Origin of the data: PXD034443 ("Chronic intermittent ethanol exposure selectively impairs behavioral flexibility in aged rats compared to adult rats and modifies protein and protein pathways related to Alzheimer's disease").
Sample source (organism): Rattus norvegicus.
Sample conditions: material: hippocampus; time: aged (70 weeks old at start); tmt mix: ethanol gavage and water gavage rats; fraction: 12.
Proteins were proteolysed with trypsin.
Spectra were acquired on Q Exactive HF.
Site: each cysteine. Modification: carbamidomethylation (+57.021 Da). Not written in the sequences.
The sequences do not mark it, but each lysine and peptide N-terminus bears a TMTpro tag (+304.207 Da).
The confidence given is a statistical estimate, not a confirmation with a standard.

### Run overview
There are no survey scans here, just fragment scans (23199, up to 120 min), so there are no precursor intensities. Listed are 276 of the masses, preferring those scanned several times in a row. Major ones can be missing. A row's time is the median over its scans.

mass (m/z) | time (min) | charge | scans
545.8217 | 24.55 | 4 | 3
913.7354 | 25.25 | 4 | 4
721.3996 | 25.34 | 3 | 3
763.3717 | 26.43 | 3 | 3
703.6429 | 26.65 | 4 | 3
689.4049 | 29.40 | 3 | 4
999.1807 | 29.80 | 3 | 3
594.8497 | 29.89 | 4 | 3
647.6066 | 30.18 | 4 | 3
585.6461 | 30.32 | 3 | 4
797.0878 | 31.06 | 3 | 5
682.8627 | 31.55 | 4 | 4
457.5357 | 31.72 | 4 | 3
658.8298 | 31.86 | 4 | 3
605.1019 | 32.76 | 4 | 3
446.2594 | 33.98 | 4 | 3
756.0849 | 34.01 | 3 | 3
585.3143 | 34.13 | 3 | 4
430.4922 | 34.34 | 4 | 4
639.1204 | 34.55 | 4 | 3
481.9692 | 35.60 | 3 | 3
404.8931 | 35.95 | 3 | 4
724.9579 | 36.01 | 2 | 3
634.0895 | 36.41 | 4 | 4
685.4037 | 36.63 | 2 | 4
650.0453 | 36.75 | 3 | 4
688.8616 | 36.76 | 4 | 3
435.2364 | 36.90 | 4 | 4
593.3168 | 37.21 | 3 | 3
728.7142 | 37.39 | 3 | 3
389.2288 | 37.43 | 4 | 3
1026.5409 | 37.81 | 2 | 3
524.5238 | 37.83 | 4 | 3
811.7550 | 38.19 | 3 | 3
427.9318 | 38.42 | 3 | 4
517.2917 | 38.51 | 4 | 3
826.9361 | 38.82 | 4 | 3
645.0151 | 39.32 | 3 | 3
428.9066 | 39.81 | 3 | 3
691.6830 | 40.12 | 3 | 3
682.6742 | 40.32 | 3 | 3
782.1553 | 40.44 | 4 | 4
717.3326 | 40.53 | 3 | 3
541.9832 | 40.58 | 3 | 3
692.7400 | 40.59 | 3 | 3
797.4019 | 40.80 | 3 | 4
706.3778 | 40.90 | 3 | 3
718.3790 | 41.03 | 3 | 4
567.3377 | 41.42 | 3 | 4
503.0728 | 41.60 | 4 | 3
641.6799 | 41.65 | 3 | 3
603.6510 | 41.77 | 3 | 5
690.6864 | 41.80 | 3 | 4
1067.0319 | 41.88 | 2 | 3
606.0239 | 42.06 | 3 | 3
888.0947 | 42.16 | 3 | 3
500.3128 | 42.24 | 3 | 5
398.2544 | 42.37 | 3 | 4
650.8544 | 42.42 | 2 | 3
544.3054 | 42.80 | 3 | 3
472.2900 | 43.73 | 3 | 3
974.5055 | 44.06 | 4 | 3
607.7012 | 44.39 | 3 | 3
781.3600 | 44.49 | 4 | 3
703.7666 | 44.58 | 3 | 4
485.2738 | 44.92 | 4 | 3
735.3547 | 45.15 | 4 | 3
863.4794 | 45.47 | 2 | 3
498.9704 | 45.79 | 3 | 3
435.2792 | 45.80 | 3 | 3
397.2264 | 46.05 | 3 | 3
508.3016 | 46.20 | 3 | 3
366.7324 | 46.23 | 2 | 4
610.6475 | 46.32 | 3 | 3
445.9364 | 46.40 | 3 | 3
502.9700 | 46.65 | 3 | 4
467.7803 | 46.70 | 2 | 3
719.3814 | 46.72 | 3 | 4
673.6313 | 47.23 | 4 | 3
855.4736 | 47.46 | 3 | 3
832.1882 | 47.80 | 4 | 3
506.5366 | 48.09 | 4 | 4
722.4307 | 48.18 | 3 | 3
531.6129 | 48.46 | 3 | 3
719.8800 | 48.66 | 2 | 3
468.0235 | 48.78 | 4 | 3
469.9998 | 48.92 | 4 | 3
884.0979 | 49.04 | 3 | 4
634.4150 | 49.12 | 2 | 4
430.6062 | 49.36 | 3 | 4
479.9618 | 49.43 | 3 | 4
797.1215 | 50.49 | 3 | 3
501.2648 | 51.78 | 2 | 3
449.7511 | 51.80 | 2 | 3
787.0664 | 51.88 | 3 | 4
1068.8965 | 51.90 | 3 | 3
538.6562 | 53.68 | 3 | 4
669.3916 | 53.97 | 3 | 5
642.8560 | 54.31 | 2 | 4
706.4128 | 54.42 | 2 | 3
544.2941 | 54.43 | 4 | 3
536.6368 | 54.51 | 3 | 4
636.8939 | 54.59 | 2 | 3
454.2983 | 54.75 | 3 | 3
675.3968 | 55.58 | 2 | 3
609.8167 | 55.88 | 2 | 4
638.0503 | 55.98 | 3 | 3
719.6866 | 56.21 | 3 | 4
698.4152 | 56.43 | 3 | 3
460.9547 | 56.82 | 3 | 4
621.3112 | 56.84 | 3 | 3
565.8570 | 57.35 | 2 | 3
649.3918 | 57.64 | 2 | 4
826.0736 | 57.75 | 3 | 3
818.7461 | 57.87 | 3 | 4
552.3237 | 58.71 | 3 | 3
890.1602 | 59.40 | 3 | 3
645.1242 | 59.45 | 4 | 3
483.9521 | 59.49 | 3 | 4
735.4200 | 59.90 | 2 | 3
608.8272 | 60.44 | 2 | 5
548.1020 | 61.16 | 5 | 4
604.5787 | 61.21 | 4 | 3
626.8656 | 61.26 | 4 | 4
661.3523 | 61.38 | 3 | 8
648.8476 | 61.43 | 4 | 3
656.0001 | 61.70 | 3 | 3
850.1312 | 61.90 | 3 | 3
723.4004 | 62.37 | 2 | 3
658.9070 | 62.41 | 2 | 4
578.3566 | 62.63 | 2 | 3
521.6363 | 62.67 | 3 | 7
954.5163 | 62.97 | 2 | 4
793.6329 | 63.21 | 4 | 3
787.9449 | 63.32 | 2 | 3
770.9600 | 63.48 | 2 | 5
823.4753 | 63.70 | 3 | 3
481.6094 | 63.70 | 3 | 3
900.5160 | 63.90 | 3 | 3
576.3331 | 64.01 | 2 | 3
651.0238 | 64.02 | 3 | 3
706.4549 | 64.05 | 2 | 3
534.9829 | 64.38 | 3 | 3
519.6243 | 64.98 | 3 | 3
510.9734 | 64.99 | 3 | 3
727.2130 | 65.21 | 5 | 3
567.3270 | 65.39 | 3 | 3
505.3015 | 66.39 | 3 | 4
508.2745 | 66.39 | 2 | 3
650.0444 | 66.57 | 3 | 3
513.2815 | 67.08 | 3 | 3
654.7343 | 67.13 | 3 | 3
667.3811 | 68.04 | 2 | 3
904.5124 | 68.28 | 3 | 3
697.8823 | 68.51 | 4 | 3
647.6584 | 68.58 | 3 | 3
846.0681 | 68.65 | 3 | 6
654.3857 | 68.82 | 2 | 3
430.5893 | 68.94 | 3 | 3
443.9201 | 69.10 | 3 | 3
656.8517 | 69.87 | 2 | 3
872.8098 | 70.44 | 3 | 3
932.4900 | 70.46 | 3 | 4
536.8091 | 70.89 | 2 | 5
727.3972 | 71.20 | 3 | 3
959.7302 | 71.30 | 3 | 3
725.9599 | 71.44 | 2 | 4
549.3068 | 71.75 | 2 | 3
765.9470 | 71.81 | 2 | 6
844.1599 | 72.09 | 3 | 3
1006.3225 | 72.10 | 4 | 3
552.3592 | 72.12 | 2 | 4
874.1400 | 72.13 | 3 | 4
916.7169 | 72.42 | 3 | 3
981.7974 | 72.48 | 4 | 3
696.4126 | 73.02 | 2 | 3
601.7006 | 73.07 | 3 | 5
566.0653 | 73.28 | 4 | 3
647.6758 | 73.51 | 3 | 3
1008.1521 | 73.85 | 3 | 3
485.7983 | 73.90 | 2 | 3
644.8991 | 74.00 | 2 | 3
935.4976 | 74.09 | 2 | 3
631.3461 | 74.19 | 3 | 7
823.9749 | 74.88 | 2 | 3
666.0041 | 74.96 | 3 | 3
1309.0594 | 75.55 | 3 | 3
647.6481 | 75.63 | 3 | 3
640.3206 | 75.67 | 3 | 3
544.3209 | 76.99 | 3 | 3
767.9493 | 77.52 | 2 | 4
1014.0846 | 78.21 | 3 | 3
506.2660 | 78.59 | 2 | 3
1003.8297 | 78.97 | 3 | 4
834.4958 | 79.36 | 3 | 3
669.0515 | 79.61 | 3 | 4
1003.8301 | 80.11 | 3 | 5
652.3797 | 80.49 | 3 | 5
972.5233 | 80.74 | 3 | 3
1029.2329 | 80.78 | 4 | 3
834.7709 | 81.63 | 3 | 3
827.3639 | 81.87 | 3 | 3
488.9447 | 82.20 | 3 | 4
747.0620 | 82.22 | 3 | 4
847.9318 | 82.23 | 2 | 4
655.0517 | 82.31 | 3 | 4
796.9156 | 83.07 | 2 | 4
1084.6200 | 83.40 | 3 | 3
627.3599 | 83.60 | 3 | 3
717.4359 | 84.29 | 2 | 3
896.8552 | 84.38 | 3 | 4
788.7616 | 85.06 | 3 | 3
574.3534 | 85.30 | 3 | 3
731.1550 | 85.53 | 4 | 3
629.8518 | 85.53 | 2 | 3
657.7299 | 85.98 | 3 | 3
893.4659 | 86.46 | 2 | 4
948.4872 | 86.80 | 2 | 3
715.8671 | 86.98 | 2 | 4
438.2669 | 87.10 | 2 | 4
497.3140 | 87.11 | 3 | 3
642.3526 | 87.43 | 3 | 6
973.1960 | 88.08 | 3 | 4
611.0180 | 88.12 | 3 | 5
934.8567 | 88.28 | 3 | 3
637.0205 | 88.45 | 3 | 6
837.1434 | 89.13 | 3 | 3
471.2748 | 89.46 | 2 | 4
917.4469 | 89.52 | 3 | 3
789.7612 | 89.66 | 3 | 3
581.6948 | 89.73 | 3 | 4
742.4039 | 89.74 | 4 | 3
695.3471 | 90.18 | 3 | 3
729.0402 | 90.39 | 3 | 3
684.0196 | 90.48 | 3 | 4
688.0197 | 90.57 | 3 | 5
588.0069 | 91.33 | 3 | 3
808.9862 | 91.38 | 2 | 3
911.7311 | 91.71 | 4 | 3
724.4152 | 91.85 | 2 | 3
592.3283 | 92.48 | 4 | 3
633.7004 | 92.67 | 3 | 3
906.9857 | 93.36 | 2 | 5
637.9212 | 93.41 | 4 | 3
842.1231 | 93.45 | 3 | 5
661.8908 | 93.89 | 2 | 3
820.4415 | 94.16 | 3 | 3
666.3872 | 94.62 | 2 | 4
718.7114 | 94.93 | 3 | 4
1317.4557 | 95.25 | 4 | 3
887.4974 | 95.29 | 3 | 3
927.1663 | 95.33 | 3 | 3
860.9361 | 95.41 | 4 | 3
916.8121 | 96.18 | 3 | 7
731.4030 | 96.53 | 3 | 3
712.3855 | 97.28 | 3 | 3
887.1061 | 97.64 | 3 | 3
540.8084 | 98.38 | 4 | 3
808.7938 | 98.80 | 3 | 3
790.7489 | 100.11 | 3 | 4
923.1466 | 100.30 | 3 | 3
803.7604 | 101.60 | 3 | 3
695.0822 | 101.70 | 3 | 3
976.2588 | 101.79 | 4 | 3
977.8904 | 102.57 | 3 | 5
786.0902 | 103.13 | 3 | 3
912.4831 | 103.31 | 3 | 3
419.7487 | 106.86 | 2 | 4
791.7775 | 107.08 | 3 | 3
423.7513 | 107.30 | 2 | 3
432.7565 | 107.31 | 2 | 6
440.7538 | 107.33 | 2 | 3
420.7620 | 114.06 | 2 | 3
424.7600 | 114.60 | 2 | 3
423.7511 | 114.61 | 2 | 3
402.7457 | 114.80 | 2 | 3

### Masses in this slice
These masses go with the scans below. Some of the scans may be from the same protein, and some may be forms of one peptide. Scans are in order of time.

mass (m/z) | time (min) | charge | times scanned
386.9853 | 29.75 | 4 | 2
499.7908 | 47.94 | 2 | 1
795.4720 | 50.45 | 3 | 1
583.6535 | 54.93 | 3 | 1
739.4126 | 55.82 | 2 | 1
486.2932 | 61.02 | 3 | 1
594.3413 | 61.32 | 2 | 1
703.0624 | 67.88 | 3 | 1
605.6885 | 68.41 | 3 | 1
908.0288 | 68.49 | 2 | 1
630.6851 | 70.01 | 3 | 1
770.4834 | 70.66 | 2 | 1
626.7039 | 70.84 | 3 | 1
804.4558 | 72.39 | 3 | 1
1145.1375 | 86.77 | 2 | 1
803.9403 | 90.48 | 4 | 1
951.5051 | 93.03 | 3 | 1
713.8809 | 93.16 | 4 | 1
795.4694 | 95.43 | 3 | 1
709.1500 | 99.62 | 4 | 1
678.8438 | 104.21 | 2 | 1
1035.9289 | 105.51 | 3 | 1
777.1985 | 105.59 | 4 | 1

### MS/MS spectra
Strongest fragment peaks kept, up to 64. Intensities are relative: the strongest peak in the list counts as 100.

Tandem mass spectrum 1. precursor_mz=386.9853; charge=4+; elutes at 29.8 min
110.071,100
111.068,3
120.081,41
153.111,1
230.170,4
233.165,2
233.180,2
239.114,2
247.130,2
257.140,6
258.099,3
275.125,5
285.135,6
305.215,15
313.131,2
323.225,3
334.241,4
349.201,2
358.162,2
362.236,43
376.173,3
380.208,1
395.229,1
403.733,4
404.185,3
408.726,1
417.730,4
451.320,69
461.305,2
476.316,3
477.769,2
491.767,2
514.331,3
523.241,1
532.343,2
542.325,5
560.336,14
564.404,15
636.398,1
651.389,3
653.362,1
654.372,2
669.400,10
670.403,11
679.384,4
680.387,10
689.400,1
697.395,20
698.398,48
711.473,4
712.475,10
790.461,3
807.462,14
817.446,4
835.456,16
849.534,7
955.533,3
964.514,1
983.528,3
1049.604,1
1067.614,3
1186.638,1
Ion assignments:
451.320	y1 +K
564.404	y2 +I
711.473	y3 +F
362.236	b1 +G
560.336	b3 +PT
697.395	b4 +H
349.201	b4(2+)
417.730	b5(2+) +H
542.325	b3-18
679.384	b4-18
408.726	b5-18(2+)
334.241	a1
532.343	a3
669.400	a4
239.114	int TH
247.130	int HH-28
257.140	int HF-28
275.125	int HH
285.135	int HF
358.162	int THH-18
376.173	int THH
523.241	int THHF
110.071	imm(H)
120.081	imm(F)
305.215	tag ion
Sequence: GPTHHFIK
ID confidence: near certain
From: Alpha-1-macroglobulin (A1m, Q63041)

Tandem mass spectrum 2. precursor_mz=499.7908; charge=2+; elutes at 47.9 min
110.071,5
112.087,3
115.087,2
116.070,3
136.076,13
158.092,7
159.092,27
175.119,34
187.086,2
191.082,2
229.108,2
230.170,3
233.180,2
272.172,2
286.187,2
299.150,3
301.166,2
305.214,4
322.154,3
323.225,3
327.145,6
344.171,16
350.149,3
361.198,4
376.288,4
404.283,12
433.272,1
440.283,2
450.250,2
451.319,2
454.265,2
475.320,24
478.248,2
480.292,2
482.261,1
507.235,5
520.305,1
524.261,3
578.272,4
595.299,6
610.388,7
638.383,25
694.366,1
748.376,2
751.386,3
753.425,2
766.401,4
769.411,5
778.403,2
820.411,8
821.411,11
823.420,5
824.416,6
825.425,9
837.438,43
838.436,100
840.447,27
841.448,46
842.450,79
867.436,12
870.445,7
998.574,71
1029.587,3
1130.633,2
Ion assignments: no assignments
Sequence: no reliable match

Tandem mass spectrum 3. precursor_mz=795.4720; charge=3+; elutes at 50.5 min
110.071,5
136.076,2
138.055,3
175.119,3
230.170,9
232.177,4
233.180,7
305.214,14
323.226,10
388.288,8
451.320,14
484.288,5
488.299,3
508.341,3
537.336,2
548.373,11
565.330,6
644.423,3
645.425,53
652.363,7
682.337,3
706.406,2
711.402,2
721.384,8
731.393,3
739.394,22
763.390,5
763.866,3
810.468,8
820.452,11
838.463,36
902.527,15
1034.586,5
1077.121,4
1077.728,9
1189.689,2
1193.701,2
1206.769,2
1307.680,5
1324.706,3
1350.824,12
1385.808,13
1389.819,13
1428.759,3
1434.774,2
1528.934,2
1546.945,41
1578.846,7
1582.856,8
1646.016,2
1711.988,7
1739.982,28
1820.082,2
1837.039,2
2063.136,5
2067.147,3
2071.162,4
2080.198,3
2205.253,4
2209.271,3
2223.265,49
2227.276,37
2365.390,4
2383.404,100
Ion assignments:
451.320	y1 +K
548.373	y2 +P
645.425	y3 +P
1077.728	y4 +K
1206.769	y5 +E
1350.824	y7 +GS
1546.945	y9 +PV
1646.016	y10 +V
1820.082	y12 +SS
565.330	b2 +PY
652.363	b3 +S
739.394	b4 +S
838.463	b5 +V
1034.586	b7 +PV
1307.680	b10 +GSE
1739.982	b11 +K
1837.039	b12 +P
1528.934	y9-18
721.384	b4-18
820.452	b5-18
537.336	a2
711.402	a4
810.468	a5
1711.988	a11
706.406	int GSEK
902.527	int PVGSEK
136.076	imm(Y)
305.214	tag ion
Sequence: PYSSVPVGSEKPPK
ID confidence: near certain
From: Kalirin (Kalrn, P97924)

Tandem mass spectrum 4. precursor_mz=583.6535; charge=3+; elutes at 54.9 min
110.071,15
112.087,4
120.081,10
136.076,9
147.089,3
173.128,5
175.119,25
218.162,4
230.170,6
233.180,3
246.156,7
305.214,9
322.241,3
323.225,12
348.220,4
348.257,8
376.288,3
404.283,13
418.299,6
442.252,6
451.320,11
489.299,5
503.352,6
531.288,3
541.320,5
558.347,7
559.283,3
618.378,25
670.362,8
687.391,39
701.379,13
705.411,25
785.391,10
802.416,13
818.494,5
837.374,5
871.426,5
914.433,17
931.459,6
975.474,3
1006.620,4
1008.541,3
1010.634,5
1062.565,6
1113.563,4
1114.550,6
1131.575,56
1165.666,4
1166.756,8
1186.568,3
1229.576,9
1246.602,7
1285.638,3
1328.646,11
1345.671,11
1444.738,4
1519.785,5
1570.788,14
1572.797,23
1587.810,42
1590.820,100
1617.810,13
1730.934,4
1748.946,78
Ion assignments:
175.119	y1 +R
558.347	y4 +VQR
687.391	y5 +E
802.416	y6 +D
931.459	y7 +E
1131.575	y9 +SI
1246.602	y10 +D
1345.671	y11 +V
404.283	b1 +V
503.352	b2 +V
618.378	b3 +D
705.411	b4 +S
818.494	b5 +I
1062.565	b7 +ED
442.252	y3-17
541.320	y4-17
670.362	y5-17
785.391	y6-17
914.433	y7-17
1113.563	y9-18
1114.550	y9-17
1229.576	y10-17
1328.646	y11-17
376.288	a1
1748.946	precursor
112.087	imm(R-17)
305.214	tag ion
Sequence: VVDSIEDEVQRR
ID confidence: near certain
From: Phenylalanine--tRNA ligase alpha subunit (Farsa, Q505J8)

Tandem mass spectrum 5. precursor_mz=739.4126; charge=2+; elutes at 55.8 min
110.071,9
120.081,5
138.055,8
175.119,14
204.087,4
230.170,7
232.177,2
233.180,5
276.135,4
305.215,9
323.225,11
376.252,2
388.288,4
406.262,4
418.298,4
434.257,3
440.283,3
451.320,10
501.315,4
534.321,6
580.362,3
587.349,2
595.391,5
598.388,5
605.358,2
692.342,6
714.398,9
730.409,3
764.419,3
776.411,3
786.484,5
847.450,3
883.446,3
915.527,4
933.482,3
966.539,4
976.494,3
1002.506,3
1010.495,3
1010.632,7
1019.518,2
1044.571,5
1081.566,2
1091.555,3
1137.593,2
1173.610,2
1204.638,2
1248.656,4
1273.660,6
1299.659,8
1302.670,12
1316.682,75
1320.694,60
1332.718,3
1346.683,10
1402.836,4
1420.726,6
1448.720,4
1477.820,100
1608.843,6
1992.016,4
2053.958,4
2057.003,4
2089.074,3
Ion assignments:
175.119	y1 +R
786.484	y7
915.527	y8 +E
1044.571	y9 +E
434.257	b1 +E
692.342	b3 +EE
933.482	b5 +LQ
1091.555	b7 +SA
1204.638	b8 +L
1002.506	b6-18
406.262	a1
730.409	precursor-18(2+)
1477.820	precursor
305.215	tag ion
Sequence: EEELQSALVR
ID confidence: very likely
From: Myosin heavy chain 14 (Myh14, A0A8I6A9A3)

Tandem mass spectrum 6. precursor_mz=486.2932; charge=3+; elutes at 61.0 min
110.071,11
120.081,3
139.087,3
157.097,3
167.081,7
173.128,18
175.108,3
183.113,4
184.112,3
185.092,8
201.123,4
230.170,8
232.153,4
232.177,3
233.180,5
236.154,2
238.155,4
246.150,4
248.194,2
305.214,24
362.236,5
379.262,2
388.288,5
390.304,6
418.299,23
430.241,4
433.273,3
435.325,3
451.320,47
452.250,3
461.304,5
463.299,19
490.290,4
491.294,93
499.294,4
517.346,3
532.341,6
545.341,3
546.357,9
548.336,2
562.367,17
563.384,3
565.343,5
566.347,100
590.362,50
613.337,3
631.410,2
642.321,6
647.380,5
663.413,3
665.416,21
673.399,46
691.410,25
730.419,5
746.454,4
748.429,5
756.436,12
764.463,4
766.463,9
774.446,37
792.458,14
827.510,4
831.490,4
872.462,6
Ion assignments:
451.320	y1 +K
566.347	y2 +D
665.416	y3 +V
766.463	y4 +T
491.294	b1 +W
590.362	b2 +V
691.410	b3 +T
792.458	b4 +T
548.336	y2-18
673.399	b3-18
774.446	b4-18
463.299	a1
562.367	a2
663.413	a3
764.463	a4
173.128	int VT-28
183.113	int VT-18
201.123	int VT
305.214	tag ion
Sequence: WVTTVDK
ID confidence: near certain
From: Kalirin (Kalrn, P97924)

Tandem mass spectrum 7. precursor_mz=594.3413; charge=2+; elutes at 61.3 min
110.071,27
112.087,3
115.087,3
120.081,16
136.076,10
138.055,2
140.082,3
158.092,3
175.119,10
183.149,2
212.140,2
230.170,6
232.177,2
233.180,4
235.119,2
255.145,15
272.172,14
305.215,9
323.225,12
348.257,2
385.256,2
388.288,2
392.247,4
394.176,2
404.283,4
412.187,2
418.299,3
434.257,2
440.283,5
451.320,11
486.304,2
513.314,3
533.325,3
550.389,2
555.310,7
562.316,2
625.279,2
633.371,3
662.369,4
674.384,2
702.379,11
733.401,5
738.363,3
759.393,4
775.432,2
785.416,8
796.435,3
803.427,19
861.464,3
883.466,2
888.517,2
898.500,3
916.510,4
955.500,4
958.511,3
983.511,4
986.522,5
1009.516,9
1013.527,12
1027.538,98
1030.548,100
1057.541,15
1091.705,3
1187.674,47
Ion assignments:
175.119	y1 +R
272.172	y2 +P
385.256	y3 +I
486.304	y4 +T
633.371	y5 +F
796.435	y6 +Y
392.247	b1 +S
555.310	b2 +Y
702.379	b3 +F
803.427	b4 +T
916.510	b5 +I
158.092	y1-17
255.145	y2-17
785.416	b4-18
898.500	b5-18
674.384	a3
775.432	a4
888.517	a5
1187.674	precursor
394.176	int YFT-18
412.187	int YFT
112.087	imm(R-17)
120.081	imm(F)
136.076	imm(Y)
305.215	tag ion
Sequence: SYFTIPR
ID confidence: near certain
From: Segment polarity protein dishevelled homolog DVL-1 (Dvl1, Q9WVB9)

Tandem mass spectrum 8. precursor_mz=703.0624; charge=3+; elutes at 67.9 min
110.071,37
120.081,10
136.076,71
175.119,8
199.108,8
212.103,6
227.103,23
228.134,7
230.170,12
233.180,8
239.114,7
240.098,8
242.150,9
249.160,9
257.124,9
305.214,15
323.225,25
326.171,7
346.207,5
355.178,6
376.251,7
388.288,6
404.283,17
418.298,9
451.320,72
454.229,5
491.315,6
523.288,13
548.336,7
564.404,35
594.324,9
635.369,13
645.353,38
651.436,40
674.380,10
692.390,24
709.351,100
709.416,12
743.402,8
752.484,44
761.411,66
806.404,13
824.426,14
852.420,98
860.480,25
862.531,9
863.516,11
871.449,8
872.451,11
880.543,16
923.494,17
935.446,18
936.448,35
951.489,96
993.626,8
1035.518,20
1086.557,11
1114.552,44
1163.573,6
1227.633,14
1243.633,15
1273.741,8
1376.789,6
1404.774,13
Ion assignments:
451.320	y1 +K
564.404	y2 +L
651.436	y3 +S
752.484	y4 +T
880.543	y5 +Q
993.626	y6 +L
404.283	b1 +V
491.315	b2 +S
548.336	b3 +G
635.369	b4 +S
692.390	b5 +G
852.420	b6 +C
951.489	b7 +V
1114.552	b8 +Y
1227.633	b9 +L
862.531	y5-18
863.516	y5-17
674.380	b5-18
824.426	a6
923.494	a7
1086.557	a8
242.150	int LQ
136.076	imm(Y)
305.214	tag ion
Sequence: VSGSGCVYLQTSLK
ID confidence: near certain
From: Alpha-1-macroglobulin (A1m, Q63041)

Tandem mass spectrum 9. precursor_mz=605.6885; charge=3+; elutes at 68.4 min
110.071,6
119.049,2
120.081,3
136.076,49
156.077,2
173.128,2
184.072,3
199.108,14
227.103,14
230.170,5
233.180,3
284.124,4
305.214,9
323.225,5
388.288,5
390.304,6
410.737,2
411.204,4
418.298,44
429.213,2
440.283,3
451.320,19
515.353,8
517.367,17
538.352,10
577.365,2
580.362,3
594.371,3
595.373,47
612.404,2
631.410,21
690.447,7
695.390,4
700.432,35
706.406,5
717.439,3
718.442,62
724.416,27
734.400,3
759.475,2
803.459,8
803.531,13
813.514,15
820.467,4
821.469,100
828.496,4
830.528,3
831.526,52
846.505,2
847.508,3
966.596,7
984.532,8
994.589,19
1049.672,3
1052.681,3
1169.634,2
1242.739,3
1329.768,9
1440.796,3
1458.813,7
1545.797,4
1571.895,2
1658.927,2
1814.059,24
Ion assignments:
451.320	y1 +K
538.352	y2 +S
595.373	y3 +G
724.416	y4 +E
821.469	y5 +P
984.532	y6 +Y
418.298	b1 +L
517.367	b2 +V
631.410	b3 +N
718.442	b4 +S
831.526	b5 +L
994.589	b6 +Y
577.365	y3-18
706.406	y4-18
803.459	y5-18
700.432	b4-18
813.514	b5-18
390.304	a1
690.447	a4
803.531	a5
966.596	a6
199.108	int PE-28
227.103	int PE
284.124	int PEG
136.076	imm(Y)
305.214	tag ion
Sequence: LVNSLYPEGSK
ID confidence: near certain
From: Transgelin (Tagln, P31232)

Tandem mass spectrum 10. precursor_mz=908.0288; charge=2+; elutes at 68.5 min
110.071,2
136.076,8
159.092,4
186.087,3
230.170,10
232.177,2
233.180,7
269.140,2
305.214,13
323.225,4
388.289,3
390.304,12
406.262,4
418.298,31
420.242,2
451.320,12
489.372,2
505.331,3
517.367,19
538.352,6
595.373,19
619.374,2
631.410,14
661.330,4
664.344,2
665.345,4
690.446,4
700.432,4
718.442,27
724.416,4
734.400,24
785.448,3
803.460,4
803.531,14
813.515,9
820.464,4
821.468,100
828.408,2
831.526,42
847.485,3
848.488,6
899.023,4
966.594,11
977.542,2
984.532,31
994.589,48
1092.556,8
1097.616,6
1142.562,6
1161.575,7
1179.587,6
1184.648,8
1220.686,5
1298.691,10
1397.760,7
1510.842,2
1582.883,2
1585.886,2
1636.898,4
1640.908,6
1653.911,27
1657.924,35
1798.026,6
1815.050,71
The same neutral mass as scan 9, in a different charge state and at about the same time. Shared peaks include scan 9's b5, b6, y1, y2, y3, y4, y5 and y6.
Ion assignments:
451.320	y1 +K
538.352	y2 +S
595.373	y3 +G
724.416	y4 +E
821.468	y5 +P
984.532	y6 +Y
1097.616	y7 +L
1184.648	y8 +S
1298.691	y9 +N
1397.760	y10 +V
418.298	b1 +L
517.367	b2 +V
631.410	b3 +N
718.442	b4 +S
831.526	b5 +L
994.589	b6 +Y
1220.686	b8 +PE
803.460	y5-18
700.432	b4-18
813.515	b5-18
390.304	a1
489.372	a2
690.446	a4
803.531	a5
966.594	a6
899.023	precursor-18(2+)
1815.050	precursor
136.076	imm(Y)
305.214	tag ion
Sequence: LVNSLYPEGSK
ID confidence: near certain
From: Transgelin (Tagln, P31232)

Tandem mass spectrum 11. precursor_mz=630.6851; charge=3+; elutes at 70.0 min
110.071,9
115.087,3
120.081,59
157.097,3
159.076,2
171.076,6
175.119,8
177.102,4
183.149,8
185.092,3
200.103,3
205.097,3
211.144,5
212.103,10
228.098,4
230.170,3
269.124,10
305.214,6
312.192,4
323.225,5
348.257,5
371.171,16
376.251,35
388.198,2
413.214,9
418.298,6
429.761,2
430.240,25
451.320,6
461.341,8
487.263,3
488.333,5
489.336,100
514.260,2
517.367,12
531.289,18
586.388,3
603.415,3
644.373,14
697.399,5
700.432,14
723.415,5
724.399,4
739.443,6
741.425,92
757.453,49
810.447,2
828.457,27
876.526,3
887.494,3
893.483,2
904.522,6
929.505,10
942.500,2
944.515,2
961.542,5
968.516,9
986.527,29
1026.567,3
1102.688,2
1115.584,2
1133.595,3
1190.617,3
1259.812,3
Ion assignments:
175.119	y1 +R
430.240	y4 +PSA
531.289	y5 +T
644.373	y6 +L
741.425	y7 +P
828.457	y8 +S
929.505	y9 +T
986.527	y10 +G
1133.595	y11 +F
1190.617	y12 +G
376.251	b1 +A
489.336	b2 +I
586.388	b3 +P
700.432	b4 +N
757.453	b5 +G
904.522	b6 +F
961.542	b7 +G
413.214	y4-17
514.260	y5-17
723.415	y7-18
724.399	y7-17
810.447	y8-18
968.516	y10-18
1115.584	y11-18
739.443	b5-18
887.494	b6-17
944.515	b7-17
348.257	a1
461.341	a2
876.526	a6
157.097	int SP-28
159.076	int GT
177.102	int GF-28
183.149	int IP-28
185.092	int SP
205.097	int GF
211.144	int IP
212.103	int PN
269.124	int PNG
312.192	int PLT
120.081	imm(F)
305.214	tag ion
Sequence: AIPNGFGTSPLTPSAR
ID confidence: near certain
From: Nuclear distribution protein nudE-like 1 (Ndel1, Q78PB6)

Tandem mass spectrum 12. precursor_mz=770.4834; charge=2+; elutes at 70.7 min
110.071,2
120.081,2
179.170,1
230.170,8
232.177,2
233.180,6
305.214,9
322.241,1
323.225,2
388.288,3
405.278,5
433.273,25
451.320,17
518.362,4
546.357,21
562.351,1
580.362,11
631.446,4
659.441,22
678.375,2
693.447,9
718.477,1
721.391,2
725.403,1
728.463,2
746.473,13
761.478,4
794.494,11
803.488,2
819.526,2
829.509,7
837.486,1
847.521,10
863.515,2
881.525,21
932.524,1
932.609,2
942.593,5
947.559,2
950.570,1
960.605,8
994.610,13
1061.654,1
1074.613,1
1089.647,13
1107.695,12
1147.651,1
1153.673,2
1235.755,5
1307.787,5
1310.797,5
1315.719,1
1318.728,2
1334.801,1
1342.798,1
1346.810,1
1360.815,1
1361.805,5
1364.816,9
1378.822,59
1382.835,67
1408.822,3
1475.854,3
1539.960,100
Ion assignments:
451.320	y1 +K
580.362	y2 +E
693.447	y3 +L
794.494	y4 +T
881.525	y5 +S
994.610	y6 +L
1107.695	y7 +L
433.273	b1 +Q
546.357	b2 +L
659.441	b3 +L
746.473	b4 +S
847.521	b5 +T
960.605	b6 +L
1089.647	b7 +E
562.351	y2-18
863.515	y5-18
728.463	b4-18
829.509	b5-18
942.593	b6-18
405.278	a1
518.362	a2
631.446	a3
718.477	a4
819.526	a5
932.609	a6
1061.654	a7
761.478	precursor-18(2+)
1539.960	precursor
305.214	tag ion
Sequence: QLLSTLEK
ID confidence: near certain
From: Myosin heavy chain 14 (Myh14, A0A8I6A9A3)

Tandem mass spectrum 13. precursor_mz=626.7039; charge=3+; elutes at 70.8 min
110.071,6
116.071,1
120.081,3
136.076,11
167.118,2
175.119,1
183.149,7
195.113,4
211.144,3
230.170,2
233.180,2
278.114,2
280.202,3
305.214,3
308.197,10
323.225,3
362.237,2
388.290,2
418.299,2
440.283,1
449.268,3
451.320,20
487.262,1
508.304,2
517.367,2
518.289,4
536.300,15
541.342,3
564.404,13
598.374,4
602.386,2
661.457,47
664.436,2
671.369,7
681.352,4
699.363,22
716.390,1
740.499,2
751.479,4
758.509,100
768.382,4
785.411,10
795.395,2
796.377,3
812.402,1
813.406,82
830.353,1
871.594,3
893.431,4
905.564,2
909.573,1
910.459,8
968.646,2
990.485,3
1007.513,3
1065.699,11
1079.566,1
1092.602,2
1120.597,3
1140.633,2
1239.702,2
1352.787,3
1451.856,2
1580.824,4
Ion assignments:
451.320	y1 +K
564.404	y2 +L
661.457	y3 +P
758.509	y4 +P
871.594	y5 +L
968.646	y6 +P
1065.699	y7 +P
362.237	b1 +G
449.268	b2 +S
536.300	b3 +S
699.363	b4 +Y
813.406	b5 +N
910.459	b6 +P
1007.513	b7 +P
1120.597	b8 +L
740.499	y4-18
518.289	b3-18
681.352	b4-18
795.395	b5-18
796.377	b5-17
893.431	b6-17
990.485	b7-17
508.304	a3
671.369	a4
785.411	a5
1092.602	a8
167.118	int PP-28
183.149	int PL-28
195.113	int PP
211.144	int PL
278.114	int YN
308.197	int PPL
136.076	imm(Y)
305.214	tag ion
Sequence: GSSYNPPLPPLK
ID confidence: near certain
From: Kalirin (Kalrn, P97924)

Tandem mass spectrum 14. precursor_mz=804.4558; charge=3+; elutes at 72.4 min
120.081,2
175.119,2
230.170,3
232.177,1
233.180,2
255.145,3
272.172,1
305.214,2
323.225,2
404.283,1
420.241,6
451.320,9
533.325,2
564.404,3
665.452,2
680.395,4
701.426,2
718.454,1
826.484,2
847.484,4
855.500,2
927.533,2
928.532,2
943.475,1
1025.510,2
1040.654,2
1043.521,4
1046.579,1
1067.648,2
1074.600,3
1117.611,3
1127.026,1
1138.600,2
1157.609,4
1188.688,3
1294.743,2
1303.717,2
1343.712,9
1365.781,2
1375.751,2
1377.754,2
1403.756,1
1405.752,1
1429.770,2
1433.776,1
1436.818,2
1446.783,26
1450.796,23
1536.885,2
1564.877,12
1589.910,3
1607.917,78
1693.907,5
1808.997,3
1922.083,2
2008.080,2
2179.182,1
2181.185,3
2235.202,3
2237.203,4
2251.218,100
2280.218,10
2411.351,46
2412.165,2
Ion assignments:
175.119	y1 +R
272.172	y2 +P
847.484	y7
1046.579	y9 +AQ
1117.611	y10 +A
1343.712	y12 +PE
1693.907	y16
2008.080	y19 +ASR
404.283	b1 +V
718.454	b4 +ASR
1294.743	b10
1365.781	b11 +A
1436.818	b12 +A
1564.877	b13 +Q
1808.997	b15 +PF
1922.083	b16 +L
255.145	y2-17
701.426	b4-17
855.500	b6-17
1536.885	a13
2411.351	precursor
120.081	imm(F)
305.214	tag ion
Sequence: VASRPGPVPEAAQPFLFAPR
ID confidence: very likely
From: Myosin heavy chain 14 (Myh14, A0A8I6A9A3)

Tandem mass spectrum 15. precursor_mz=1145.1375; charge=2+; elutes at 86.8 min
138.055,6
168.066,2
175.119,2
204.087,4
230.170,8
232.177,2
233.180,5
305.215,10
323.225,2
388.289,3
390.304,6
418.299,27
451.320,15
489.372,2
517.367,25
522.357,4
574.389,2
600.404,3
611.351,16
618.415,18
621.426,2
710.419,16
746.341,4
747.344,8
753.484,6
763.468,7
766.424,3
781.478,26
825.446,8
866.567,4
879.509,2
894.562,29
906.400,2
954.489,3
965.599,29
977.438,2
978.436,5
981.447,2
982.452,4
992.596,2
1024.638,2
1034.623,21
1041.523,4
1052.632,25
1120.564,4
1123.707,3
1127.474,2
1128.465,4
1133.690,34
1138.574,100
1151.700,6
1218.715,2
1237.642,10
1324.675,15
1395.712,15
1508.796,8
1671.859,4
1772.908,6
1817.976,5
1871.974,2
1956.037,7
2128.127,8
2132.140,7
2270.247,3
Ion assignments:
451.320	y1 +K
611.351	y2 +C
710.419	y3 +V
825.446	y4 +D
954.489	y5 +E
1041.523	y6 +S
1138.574	y7 +P
1237.642	y8 +V
1324.675	y9 +S
1395.712	y10 +A
1508.796	y11 +L
1671.859	y12 +Y
1772.908	y13 +T
1871.974	y14 +V
418.299	b1 +L
517.367	b2 +V
618.415	b3 +T
781.478	b4 +Y
894.562	b5 +L
965.599	b6 +A
1052.632	b7 +S
1151.700	b8 +V
1120.564	y7-18
600.404	b3-18
763.468	b4-18
1034.623	b7-18
1133.690	b8-18
390.304	a1
489.372	a2
753.484	a4
866.567	a5
1024.638	a7
1123.707	a8
305.215	tag ion
Sequence: LVTYLASVPSEDVCK
ID confidence: near certain
From: a variant or close relative of Kalirin (Kalrn, P97924)

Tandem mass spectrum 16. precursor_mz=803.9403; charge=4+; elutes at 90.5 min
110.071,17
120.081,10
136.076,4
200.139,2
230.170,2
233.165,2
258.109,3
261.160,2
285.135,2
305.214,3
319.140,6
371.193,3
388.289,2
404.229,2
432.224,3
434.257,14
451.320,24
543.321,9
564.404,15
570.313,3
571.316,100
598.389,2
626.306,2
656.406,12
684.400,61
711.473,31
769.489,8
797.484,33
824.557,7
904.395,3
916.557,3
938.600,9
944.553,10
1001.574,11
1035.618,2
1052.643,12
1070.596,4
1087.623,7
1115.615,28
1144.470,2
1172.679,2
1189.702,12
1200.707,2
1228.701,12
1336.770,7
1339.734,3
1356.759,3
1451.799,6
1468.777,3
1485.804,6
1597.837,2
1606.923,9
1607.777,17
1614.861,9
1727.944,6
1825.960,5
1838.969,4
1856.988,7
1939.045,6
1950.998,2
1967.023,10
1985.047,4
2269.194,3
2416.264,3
Ion assignments:
451.320	y1 +K
564.404	y2 +L
711.473	y3 +F
824.557	y4 +I
938.600	y5 +N
1052.643	y6 +N
1189.702	y7 +H
1336.770	y8 +F
1451.799	y9 +D
1614.861	y10 +Y
1727.944	y11 +I
1856.988	y12 +E
1985.047	y13 +Q
2269.194	y16 +GNI
2416.264	y17 +F
434.257	b1 +E
571.316	b2 +H
684.400	b3 +I
797.484	b4 +I
944.553	b5 +F
1001.574	b6 +G
1115.615	b7 +N
1228.701	b8 +I
1356.759	b9 +Q
1485.804	b10 +E
1035.618	y6-17
1172.679	y7-17
1597.837	y10-17
1838.969	y12-18
1967.023	y13-18
1339.734	b9-17
1468.777	b10-17
543.321	a2
656.406	a3
769.489	a4
916.557	a5
1087.623	a7
1200.707	a8
233.165	int IF-28
258.109	int QE
261.160	int IF
285.135	int FH
319.140	int FGN
371.193	int IQE
432.224	int IFGN
110.071	imm(H)
120.081	imm(F)
136.076	imm(Y)
305.214	tag ion
Sequence: EHIIFGNIQEIYDFHNNIFLK
ID confidence: near certain
From: Kalirin (Kalrn, P97924)

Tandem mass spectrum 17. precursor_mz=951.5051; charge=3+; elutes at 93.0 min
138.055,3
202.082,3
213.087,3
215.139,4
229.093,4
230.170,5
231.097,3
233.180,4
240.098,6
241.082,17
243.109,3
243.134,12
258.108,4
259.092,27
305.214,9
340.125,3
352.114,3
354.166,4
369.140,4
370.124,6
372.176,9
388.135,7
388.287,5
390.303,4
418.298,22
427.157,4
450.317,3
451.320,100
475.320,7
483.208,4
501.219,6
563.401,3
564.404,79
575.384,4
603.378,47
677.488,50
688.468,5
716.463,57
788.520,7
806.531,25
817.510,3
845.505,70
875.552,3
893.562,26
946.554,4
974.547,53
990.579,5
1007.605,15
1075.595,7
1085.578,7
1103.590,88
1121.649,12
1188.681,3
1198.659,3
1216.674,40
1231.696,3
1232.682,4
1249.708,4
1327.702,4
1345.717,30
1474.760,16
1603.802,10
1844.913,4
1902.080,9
Ion assignments:
451.320	y1 +K
564.404	y2 +L
677.488	y3 +L
806.531	y4 +E
893.562	y5 +S
1007.605	y6 +N
1121.649	y7 +N
1249.708	y8 +Q
418.298	b1 +L
475.320	b2 +G
603.378	b3 +Q
716.463	b4 +L
845.505	b5 +E
974.547	b6 +E
1103.590	b7 +E
1216.674	b8 +L
1345.717	b9 +E
1474.760	b10 +E
1603.802	b11 +E
788.520	y4-18
875.552	y5-18
990.579	y6-17
1231.696	y8-18
1232.682	y8-17
1085.578	b7-18
1198.659	b8-18
1327.702	b9-18
390.303	a1
575.384	a3
688.468	a4
817.510	a5
946.554	a6
1075.595	a7
1188.681	a8
202.082	int NS
215.139	int LE-28
229.093	int NN
231.097	int EE-28
240.098	int EQ-18
241.082	int EE-18
243.109	int QN
243.134	int LE
258.108	int EQ
259.092	int EE
354.166	int LEE-18
370.124	int EEE-18
372.176	int LEE
388.135	int EEE
501.219	int LEEE
305.214	tag ion
Sequence: LGQLEEELEEEQNNSELLK
ID confidence: near certain
From: Myosin heavy chain 14 (Myh14, A0A8I6A9A3)

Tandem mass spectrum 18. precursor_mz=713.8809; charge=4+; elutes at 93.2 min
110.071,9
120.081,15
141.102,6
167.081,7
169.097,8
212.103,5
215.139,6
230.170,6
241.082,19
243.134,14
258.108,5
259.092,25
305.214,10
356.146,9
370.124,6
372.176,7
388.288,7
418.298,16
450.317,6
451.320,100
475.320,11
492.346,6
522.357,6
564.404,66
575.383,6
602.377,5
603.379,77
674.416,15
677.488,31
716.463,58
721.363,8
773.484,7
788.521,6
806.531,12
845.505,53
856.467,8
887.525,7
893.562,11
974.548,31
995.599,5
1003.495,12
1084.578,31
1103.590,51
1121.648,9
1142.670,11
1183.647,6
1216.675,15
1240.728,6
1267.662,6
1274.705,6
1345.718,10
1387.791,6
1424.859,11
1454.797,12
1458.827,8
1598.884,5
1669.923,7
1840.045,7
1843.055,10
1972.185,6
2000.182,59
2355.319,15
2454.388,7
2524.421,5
Same neutral mass as scan 17, at another charge and at about the same time. Recurring here: scan 17's b8, b9, y1, y2, y3, y4, y5 and y7.
Ion assignments:
451.320	y1 +K
564.404	y2 +L
677.488	y3 +L
806.531	y4 +E
893.562	y5 +S
1121.648	y7 +NN
418.298	b1 +L
475.320	b2 +G
603.379	b3 +Q
716.463	b4 +L
845.505	b5 +E
974.548	b6 +E
1103.590	b7 +E
1216.675	b8 +L
1345.718	b9 +E
788.521	y4-18
575.383	a3
215.139	int LE-28
241.082	int EE-18
243.134	int LE
258.108	int EQ
259.092	int EE
372.176	int LEE
305.214	tag ion
Sequence: LGQLEEELEEEQNNSELLK
ID confidence: near certain
From: Myosin heavy chain 14 (Myh14, A0A8I6A9A3)

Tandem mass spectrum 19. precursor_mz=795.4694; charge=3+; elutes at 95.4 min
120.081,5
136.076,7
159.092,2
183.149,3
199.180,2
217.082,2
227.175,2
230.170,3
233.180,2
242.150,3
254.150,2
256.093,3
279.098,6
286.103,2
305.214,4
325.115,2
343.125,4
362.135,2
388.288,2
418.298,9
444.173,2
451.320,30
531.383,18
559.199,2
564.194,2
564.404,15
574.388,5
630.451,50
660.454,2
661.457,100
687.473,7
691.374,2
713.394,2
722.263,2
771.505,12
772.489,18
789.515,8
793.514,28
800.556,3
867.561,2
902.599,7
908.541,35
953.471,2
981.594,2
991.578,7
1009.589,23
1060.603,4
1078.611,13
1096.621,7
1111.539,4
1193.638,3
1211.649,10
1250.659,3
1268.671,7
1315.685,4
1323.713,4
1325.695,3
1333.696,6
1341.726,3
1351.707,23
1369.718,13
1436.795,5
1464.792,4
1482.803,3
Ion assignments:
451.320	y1 +K
564.404	y2 +L
661.457	y3 +P
789.515	y4 +Q
902.599	y5 +L
418.298	b1 +L
531.383	b2 +L
630.451	b3 +V
793.514	b4 +Y
908.541	b5 +D
1009.589	b6 +T
1096.621	b7 +S
1211.649	b8 +D
1268.671	b9 +G
1369.718	b10 +T
1482.803	b11 +L
771.505	y4-18
772.489	y4-17
991.578	b6-18
1078.611	b7-18
1193.638	b8-18
1250.659	b9-18
1351.707	b10-18
1464.792	b11-18
981.594	a6
1341.726	a10
199.180	int LL-28
217.082	int DT
227.175	int LL
242.150	int LQ
279.098	int YD
136.076	imm(Y)
305.214	tag ion
Sequence: LLVYDTSDGTLLQPLK
ID confidence: near certain
From: Intraflagellar transport protein 122 homolog (Ift122, A0ABK0LHF1)

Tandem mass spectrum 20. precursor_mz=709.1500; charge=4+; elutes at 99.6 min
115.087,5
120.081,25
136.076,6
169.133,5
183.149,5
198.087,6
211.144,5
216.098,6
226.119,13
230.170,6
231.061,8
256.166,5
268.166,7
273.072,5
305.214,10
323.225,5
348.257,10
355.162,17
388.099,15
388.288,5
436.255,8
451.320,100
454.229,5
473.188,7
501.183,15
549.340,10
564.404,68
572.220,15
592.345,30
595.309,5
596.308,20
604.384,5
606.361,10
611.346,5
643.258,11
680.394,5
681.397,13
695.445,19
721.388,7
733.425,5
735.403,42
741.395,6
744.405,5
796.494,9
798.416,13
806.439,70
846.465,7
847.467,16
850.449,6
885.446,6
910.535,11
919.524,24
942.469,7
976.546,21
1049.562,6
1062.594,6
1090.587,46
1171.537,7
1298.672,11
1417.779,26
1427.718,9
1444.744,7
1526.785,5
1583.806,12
Ion assignments:
451.320	y1 +K
564.404	y2 +I
695.445	y3 +M
796.494	y4 +T
910.535	y5 +N
436.255	b1 +M
549.340	b2 +L
606.361	b3 +G
735.403	b4 +E
806.439	b5 +A
919.524	b6 +L
976.546	b7 +G
1090.587	b8 +N
1444.744	b11 +PQE
1298.672	b10-17
1427.718	b11-17
1526.785	b12-17
1583.806	b13-17
1062.594	a8
183.149	int PL-28
198.087	int NT-18
211.144	int PL
216.098	int NT
226.119	int PQ
268.166	int GPL
355.162	int PQE
454.229	int PQEV
305.214	tag ion
Sequence: MLGEALGNPQEVGPLLNTMIK
ID confidence: near certain
From: Hypoxia inducible factor 1 subunit alpha inhibitor (Hif1an, B0BNG5)

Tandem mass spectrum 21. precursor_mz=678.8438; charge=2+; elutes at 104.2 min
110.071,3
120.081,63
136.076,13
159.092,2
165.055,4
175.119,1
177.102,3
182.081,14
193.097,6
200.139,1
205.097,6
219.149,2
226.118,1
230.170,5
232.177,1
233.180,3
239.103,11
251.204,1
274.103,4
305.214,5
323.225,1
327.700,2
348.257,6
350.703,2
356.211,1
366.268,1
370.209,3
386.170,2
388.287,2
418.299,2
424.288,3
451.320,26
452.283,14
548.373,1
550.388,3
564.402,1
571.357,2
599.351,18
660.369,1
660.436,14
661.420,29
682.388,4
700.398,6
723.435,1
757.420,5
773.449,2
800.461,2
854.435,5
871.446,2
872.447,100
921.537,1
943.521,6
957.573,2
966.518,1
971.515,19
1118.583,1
Ion assignments:
182.081	y1 +Y
239.103	y2 +G
386.170	y3 +F
452.283	b1 +F
599.351	b2 +F
700.398	b3 +T
757.420	b4 +G
872.447	b5 +D
971.515	b6 +V
1118.583	b7 +F
682.388	b3-18
854.435	b5-18
424.288	a1
571.357	a2
943.521	a6
177.102	int FG-28
205.097	int FG
274.103	int TGD
120.081	imm(F)
136.076	imm(Y)
305.214	tag ion
Sequence: FFTGDVFGY
ID confidence: near certain
From: SUMO-activating enzyme subunit 1 (Sae1, Q6AXQ0)

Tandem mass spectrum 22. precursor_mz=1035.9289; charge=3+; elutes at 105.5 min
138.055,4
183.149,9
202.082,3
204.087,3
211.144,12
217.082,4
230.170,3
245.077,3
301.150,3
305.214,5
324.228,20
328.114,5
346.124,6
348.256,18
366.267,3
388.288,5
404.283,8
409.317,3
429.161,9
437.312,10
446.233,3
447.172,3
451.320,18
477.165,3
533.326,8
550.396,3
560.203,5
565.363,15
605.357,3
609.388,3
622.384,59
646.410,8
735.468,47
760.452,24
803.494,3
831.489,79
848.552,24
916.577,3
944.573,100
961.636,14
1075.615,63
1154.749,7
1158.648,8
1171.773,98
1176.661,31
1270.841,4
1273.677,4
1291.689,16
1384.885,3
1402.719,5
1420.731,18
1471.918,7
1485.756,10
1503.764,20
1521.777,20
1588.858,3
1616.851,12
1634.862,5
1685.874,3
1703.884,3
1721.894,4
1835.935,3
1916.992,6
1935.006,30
Ion assignments:
451.320	y1 +K
565.363	y2 +N
622.384	y3 +G
735.468	y4 +L
848.552	y5 +I
961.636	y6 +L
1171.773	y8 +PI
1270.841	y9 +V
1384.885	y10 +N
1471.918	y11 +S
404.283	b1 +V
533.326	b2 +E
646.410	b3 +L
760.452	b4 +N
831.489	b5 +A
944.573	b6 +L
1075.615	b7 +M
1176.661	b8 +T
1291.689	b9 +D
1420.731	b10 +E
1521.777	b11 +T
1634.862	b12 +I
1721.894	b13 +S
1835.935	b14 +N
1935.006	b15 +V
605.357	y3-17
1154.749	y8-17
1158.648	b8-18
1273.677	b9-18
1402.719	b10-18
1503.764	b11-18
1616.851	b12-18
1703.884	b13-18
1916.992	b15-18
803.494	a5
916.577	a6
183.149	int PI-28
202.082	int SN
211.144	int PI
217.082	int TD
245.077	int DE
301.150	int SNV
324.228	int PIL
328.114	int TDE-18
346.124	int TDE
437.312	int PILI
447.172	int TDET
477.165	int MTDE
550.396	int PILIL
305.214	tag ion
Sequence: VELNALMTDETISNVPILILGNK
ID confidence: near certain
From: small monomeric GTPase (Sar1a, A0A8I5ZTV6)

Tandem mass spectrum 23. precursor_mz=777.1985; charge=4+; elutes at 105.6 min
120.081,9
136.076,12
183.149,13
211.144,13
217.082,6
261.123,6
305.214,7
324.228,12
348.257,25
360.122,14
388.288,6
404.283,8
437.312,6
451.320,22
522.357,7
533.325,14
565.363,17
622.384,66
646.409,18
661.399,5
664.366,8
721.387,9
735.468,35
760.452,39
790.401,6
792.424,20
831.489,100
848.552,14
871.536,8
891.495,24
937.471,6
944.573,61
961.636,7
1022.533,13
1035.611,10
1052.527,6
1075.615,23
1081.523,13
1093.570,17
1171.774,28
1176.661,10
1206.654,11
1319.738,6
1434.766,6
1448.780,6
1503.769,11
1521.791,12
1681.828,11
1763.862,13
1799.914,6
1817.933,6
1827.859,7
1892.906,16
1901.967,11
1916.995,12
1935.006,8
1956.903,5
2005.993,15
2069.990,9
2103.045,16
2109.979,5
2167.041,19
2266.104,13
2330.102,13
Same neutral mass as scan 22, in a different charge state and at about the same time. The peaks in common include that scan's b15, y1, y2, y3, y4, y5, y6 and y8.
Ion assignments:
451.320	y1 +K
565.363	y2 +N
622.384	y3 +G
735.468	y4 +L
848.552	y5 +I
961.636	y6 +L
1171.774	y8 +PI
404.283	b1 +V
533.325	b2 +E
646.409	b3 +L
760.452	b4 +N
831.489	b5 +A
944.573	b6 +L
1075.615	b7 +M
1176.661	b8 +T
1521.791	b11 +DET
1935.006	b15
1503.769	b11-18
1817.933	b14-18
1916.995	b15-18
183.149	int PI-28
211.144	int PI
217.082	int TD
324.228	int PIL
437.312	int PILI
305.214	tag ion
Sequence: VELNALMTDETISNVPILILGNK
ID confidence: near certain
From: small monomeric GTPase (Sar1a, A0A8I5ZTV6)

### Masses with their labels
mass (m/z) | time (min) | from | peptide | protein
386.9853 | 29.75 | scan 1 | GPTHHFIK | A1m
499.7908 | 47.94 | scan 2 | unassigned | -
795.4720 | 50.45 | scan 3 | PYSSVPVGSEKPPK | Kalrn
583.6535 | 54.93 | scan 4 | VVDSIEDEVQRR | Farsa
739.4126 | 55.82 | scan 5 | EEELQSALVR | Myh14
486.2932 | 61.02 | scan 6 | WVTTVDK | Kalrn
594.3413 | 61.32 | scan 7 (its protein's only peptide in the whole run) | SYFTIPR | Dvl1 (rests on one peptide)
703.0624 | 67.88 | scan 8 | VSGSGCVYLQTSLK | A1m
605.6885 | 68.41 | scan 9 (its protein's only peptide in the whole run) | LVNSLYPEGSK | Tagln (rests on one peptide)
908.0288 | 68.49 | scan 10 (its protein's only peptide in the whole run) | LVNSLYPEGSK | Tagln (rests on one peptide)
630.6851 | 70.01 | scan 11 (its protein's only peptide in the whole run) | AIPNGFGTSPLTPSAR | Ndel1 (rests on one peptide)
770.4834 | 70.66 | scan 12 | QLLSTLEK | Myh14
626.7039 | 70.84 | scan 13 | GSSYNPPLPPLK | Kalrn
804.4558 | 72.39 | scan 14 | VASRPGPVPEAAQPFLFAPR | Myh14
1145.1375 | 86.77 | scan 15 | LVTYLASVPSEDVCK | a variant or close relative of Kalrn
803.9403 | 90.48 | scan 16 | EHIIFGNIQEIYDFHNNIFLK | Kalrn
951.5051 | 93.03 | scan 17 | LGQLEEELEEEQNNSELLK | Myh14
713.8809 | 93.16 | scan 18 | LGQLEEELEEEQNNSELLK | Myh14
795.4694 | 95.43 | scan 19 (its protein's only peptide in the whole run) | LLVYDTSDGTLLQPLK | Ift122 (rests on one peptide)
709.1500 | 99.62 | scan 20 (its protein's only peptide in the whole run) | MLGEALGNPQEVGPLLNTMIK | Hif1an (rests on one peptide)
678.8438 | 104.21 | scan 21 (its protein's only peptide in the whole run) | FFTGDVFGY | Sae1 (rests on one peptide)
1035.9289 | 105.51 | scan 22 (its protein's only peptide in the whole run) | VELNALMTDETISNVPILILGNK | Sar1a (rests on one peptide)
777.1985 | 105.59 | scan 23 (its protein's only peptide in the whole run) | VELNALMTDETISNVPILILGNK | Sar1a (rests on one peptide)

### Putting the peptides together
- Scans 1 and 8: 2 peptides of Alpha-1-macroglobulin (A1m, Q63041). These scans cover residues 107-114 and 1339-1352 of its 1500 residues.
- Scans 3, 6, 13, 15 and 16: 5 peptides of Kalirin (Kalrn, P97924) or of its close relatives.
- Scans 5, 12, 14, 17 and 18: 4 peptides of Myosin heavy chain 14 (Myh14, A0A8I6A9A3). These scans cover residues 13-32, 1151-1160, 1503-1510 and 1800-1818 of its 2041 residues.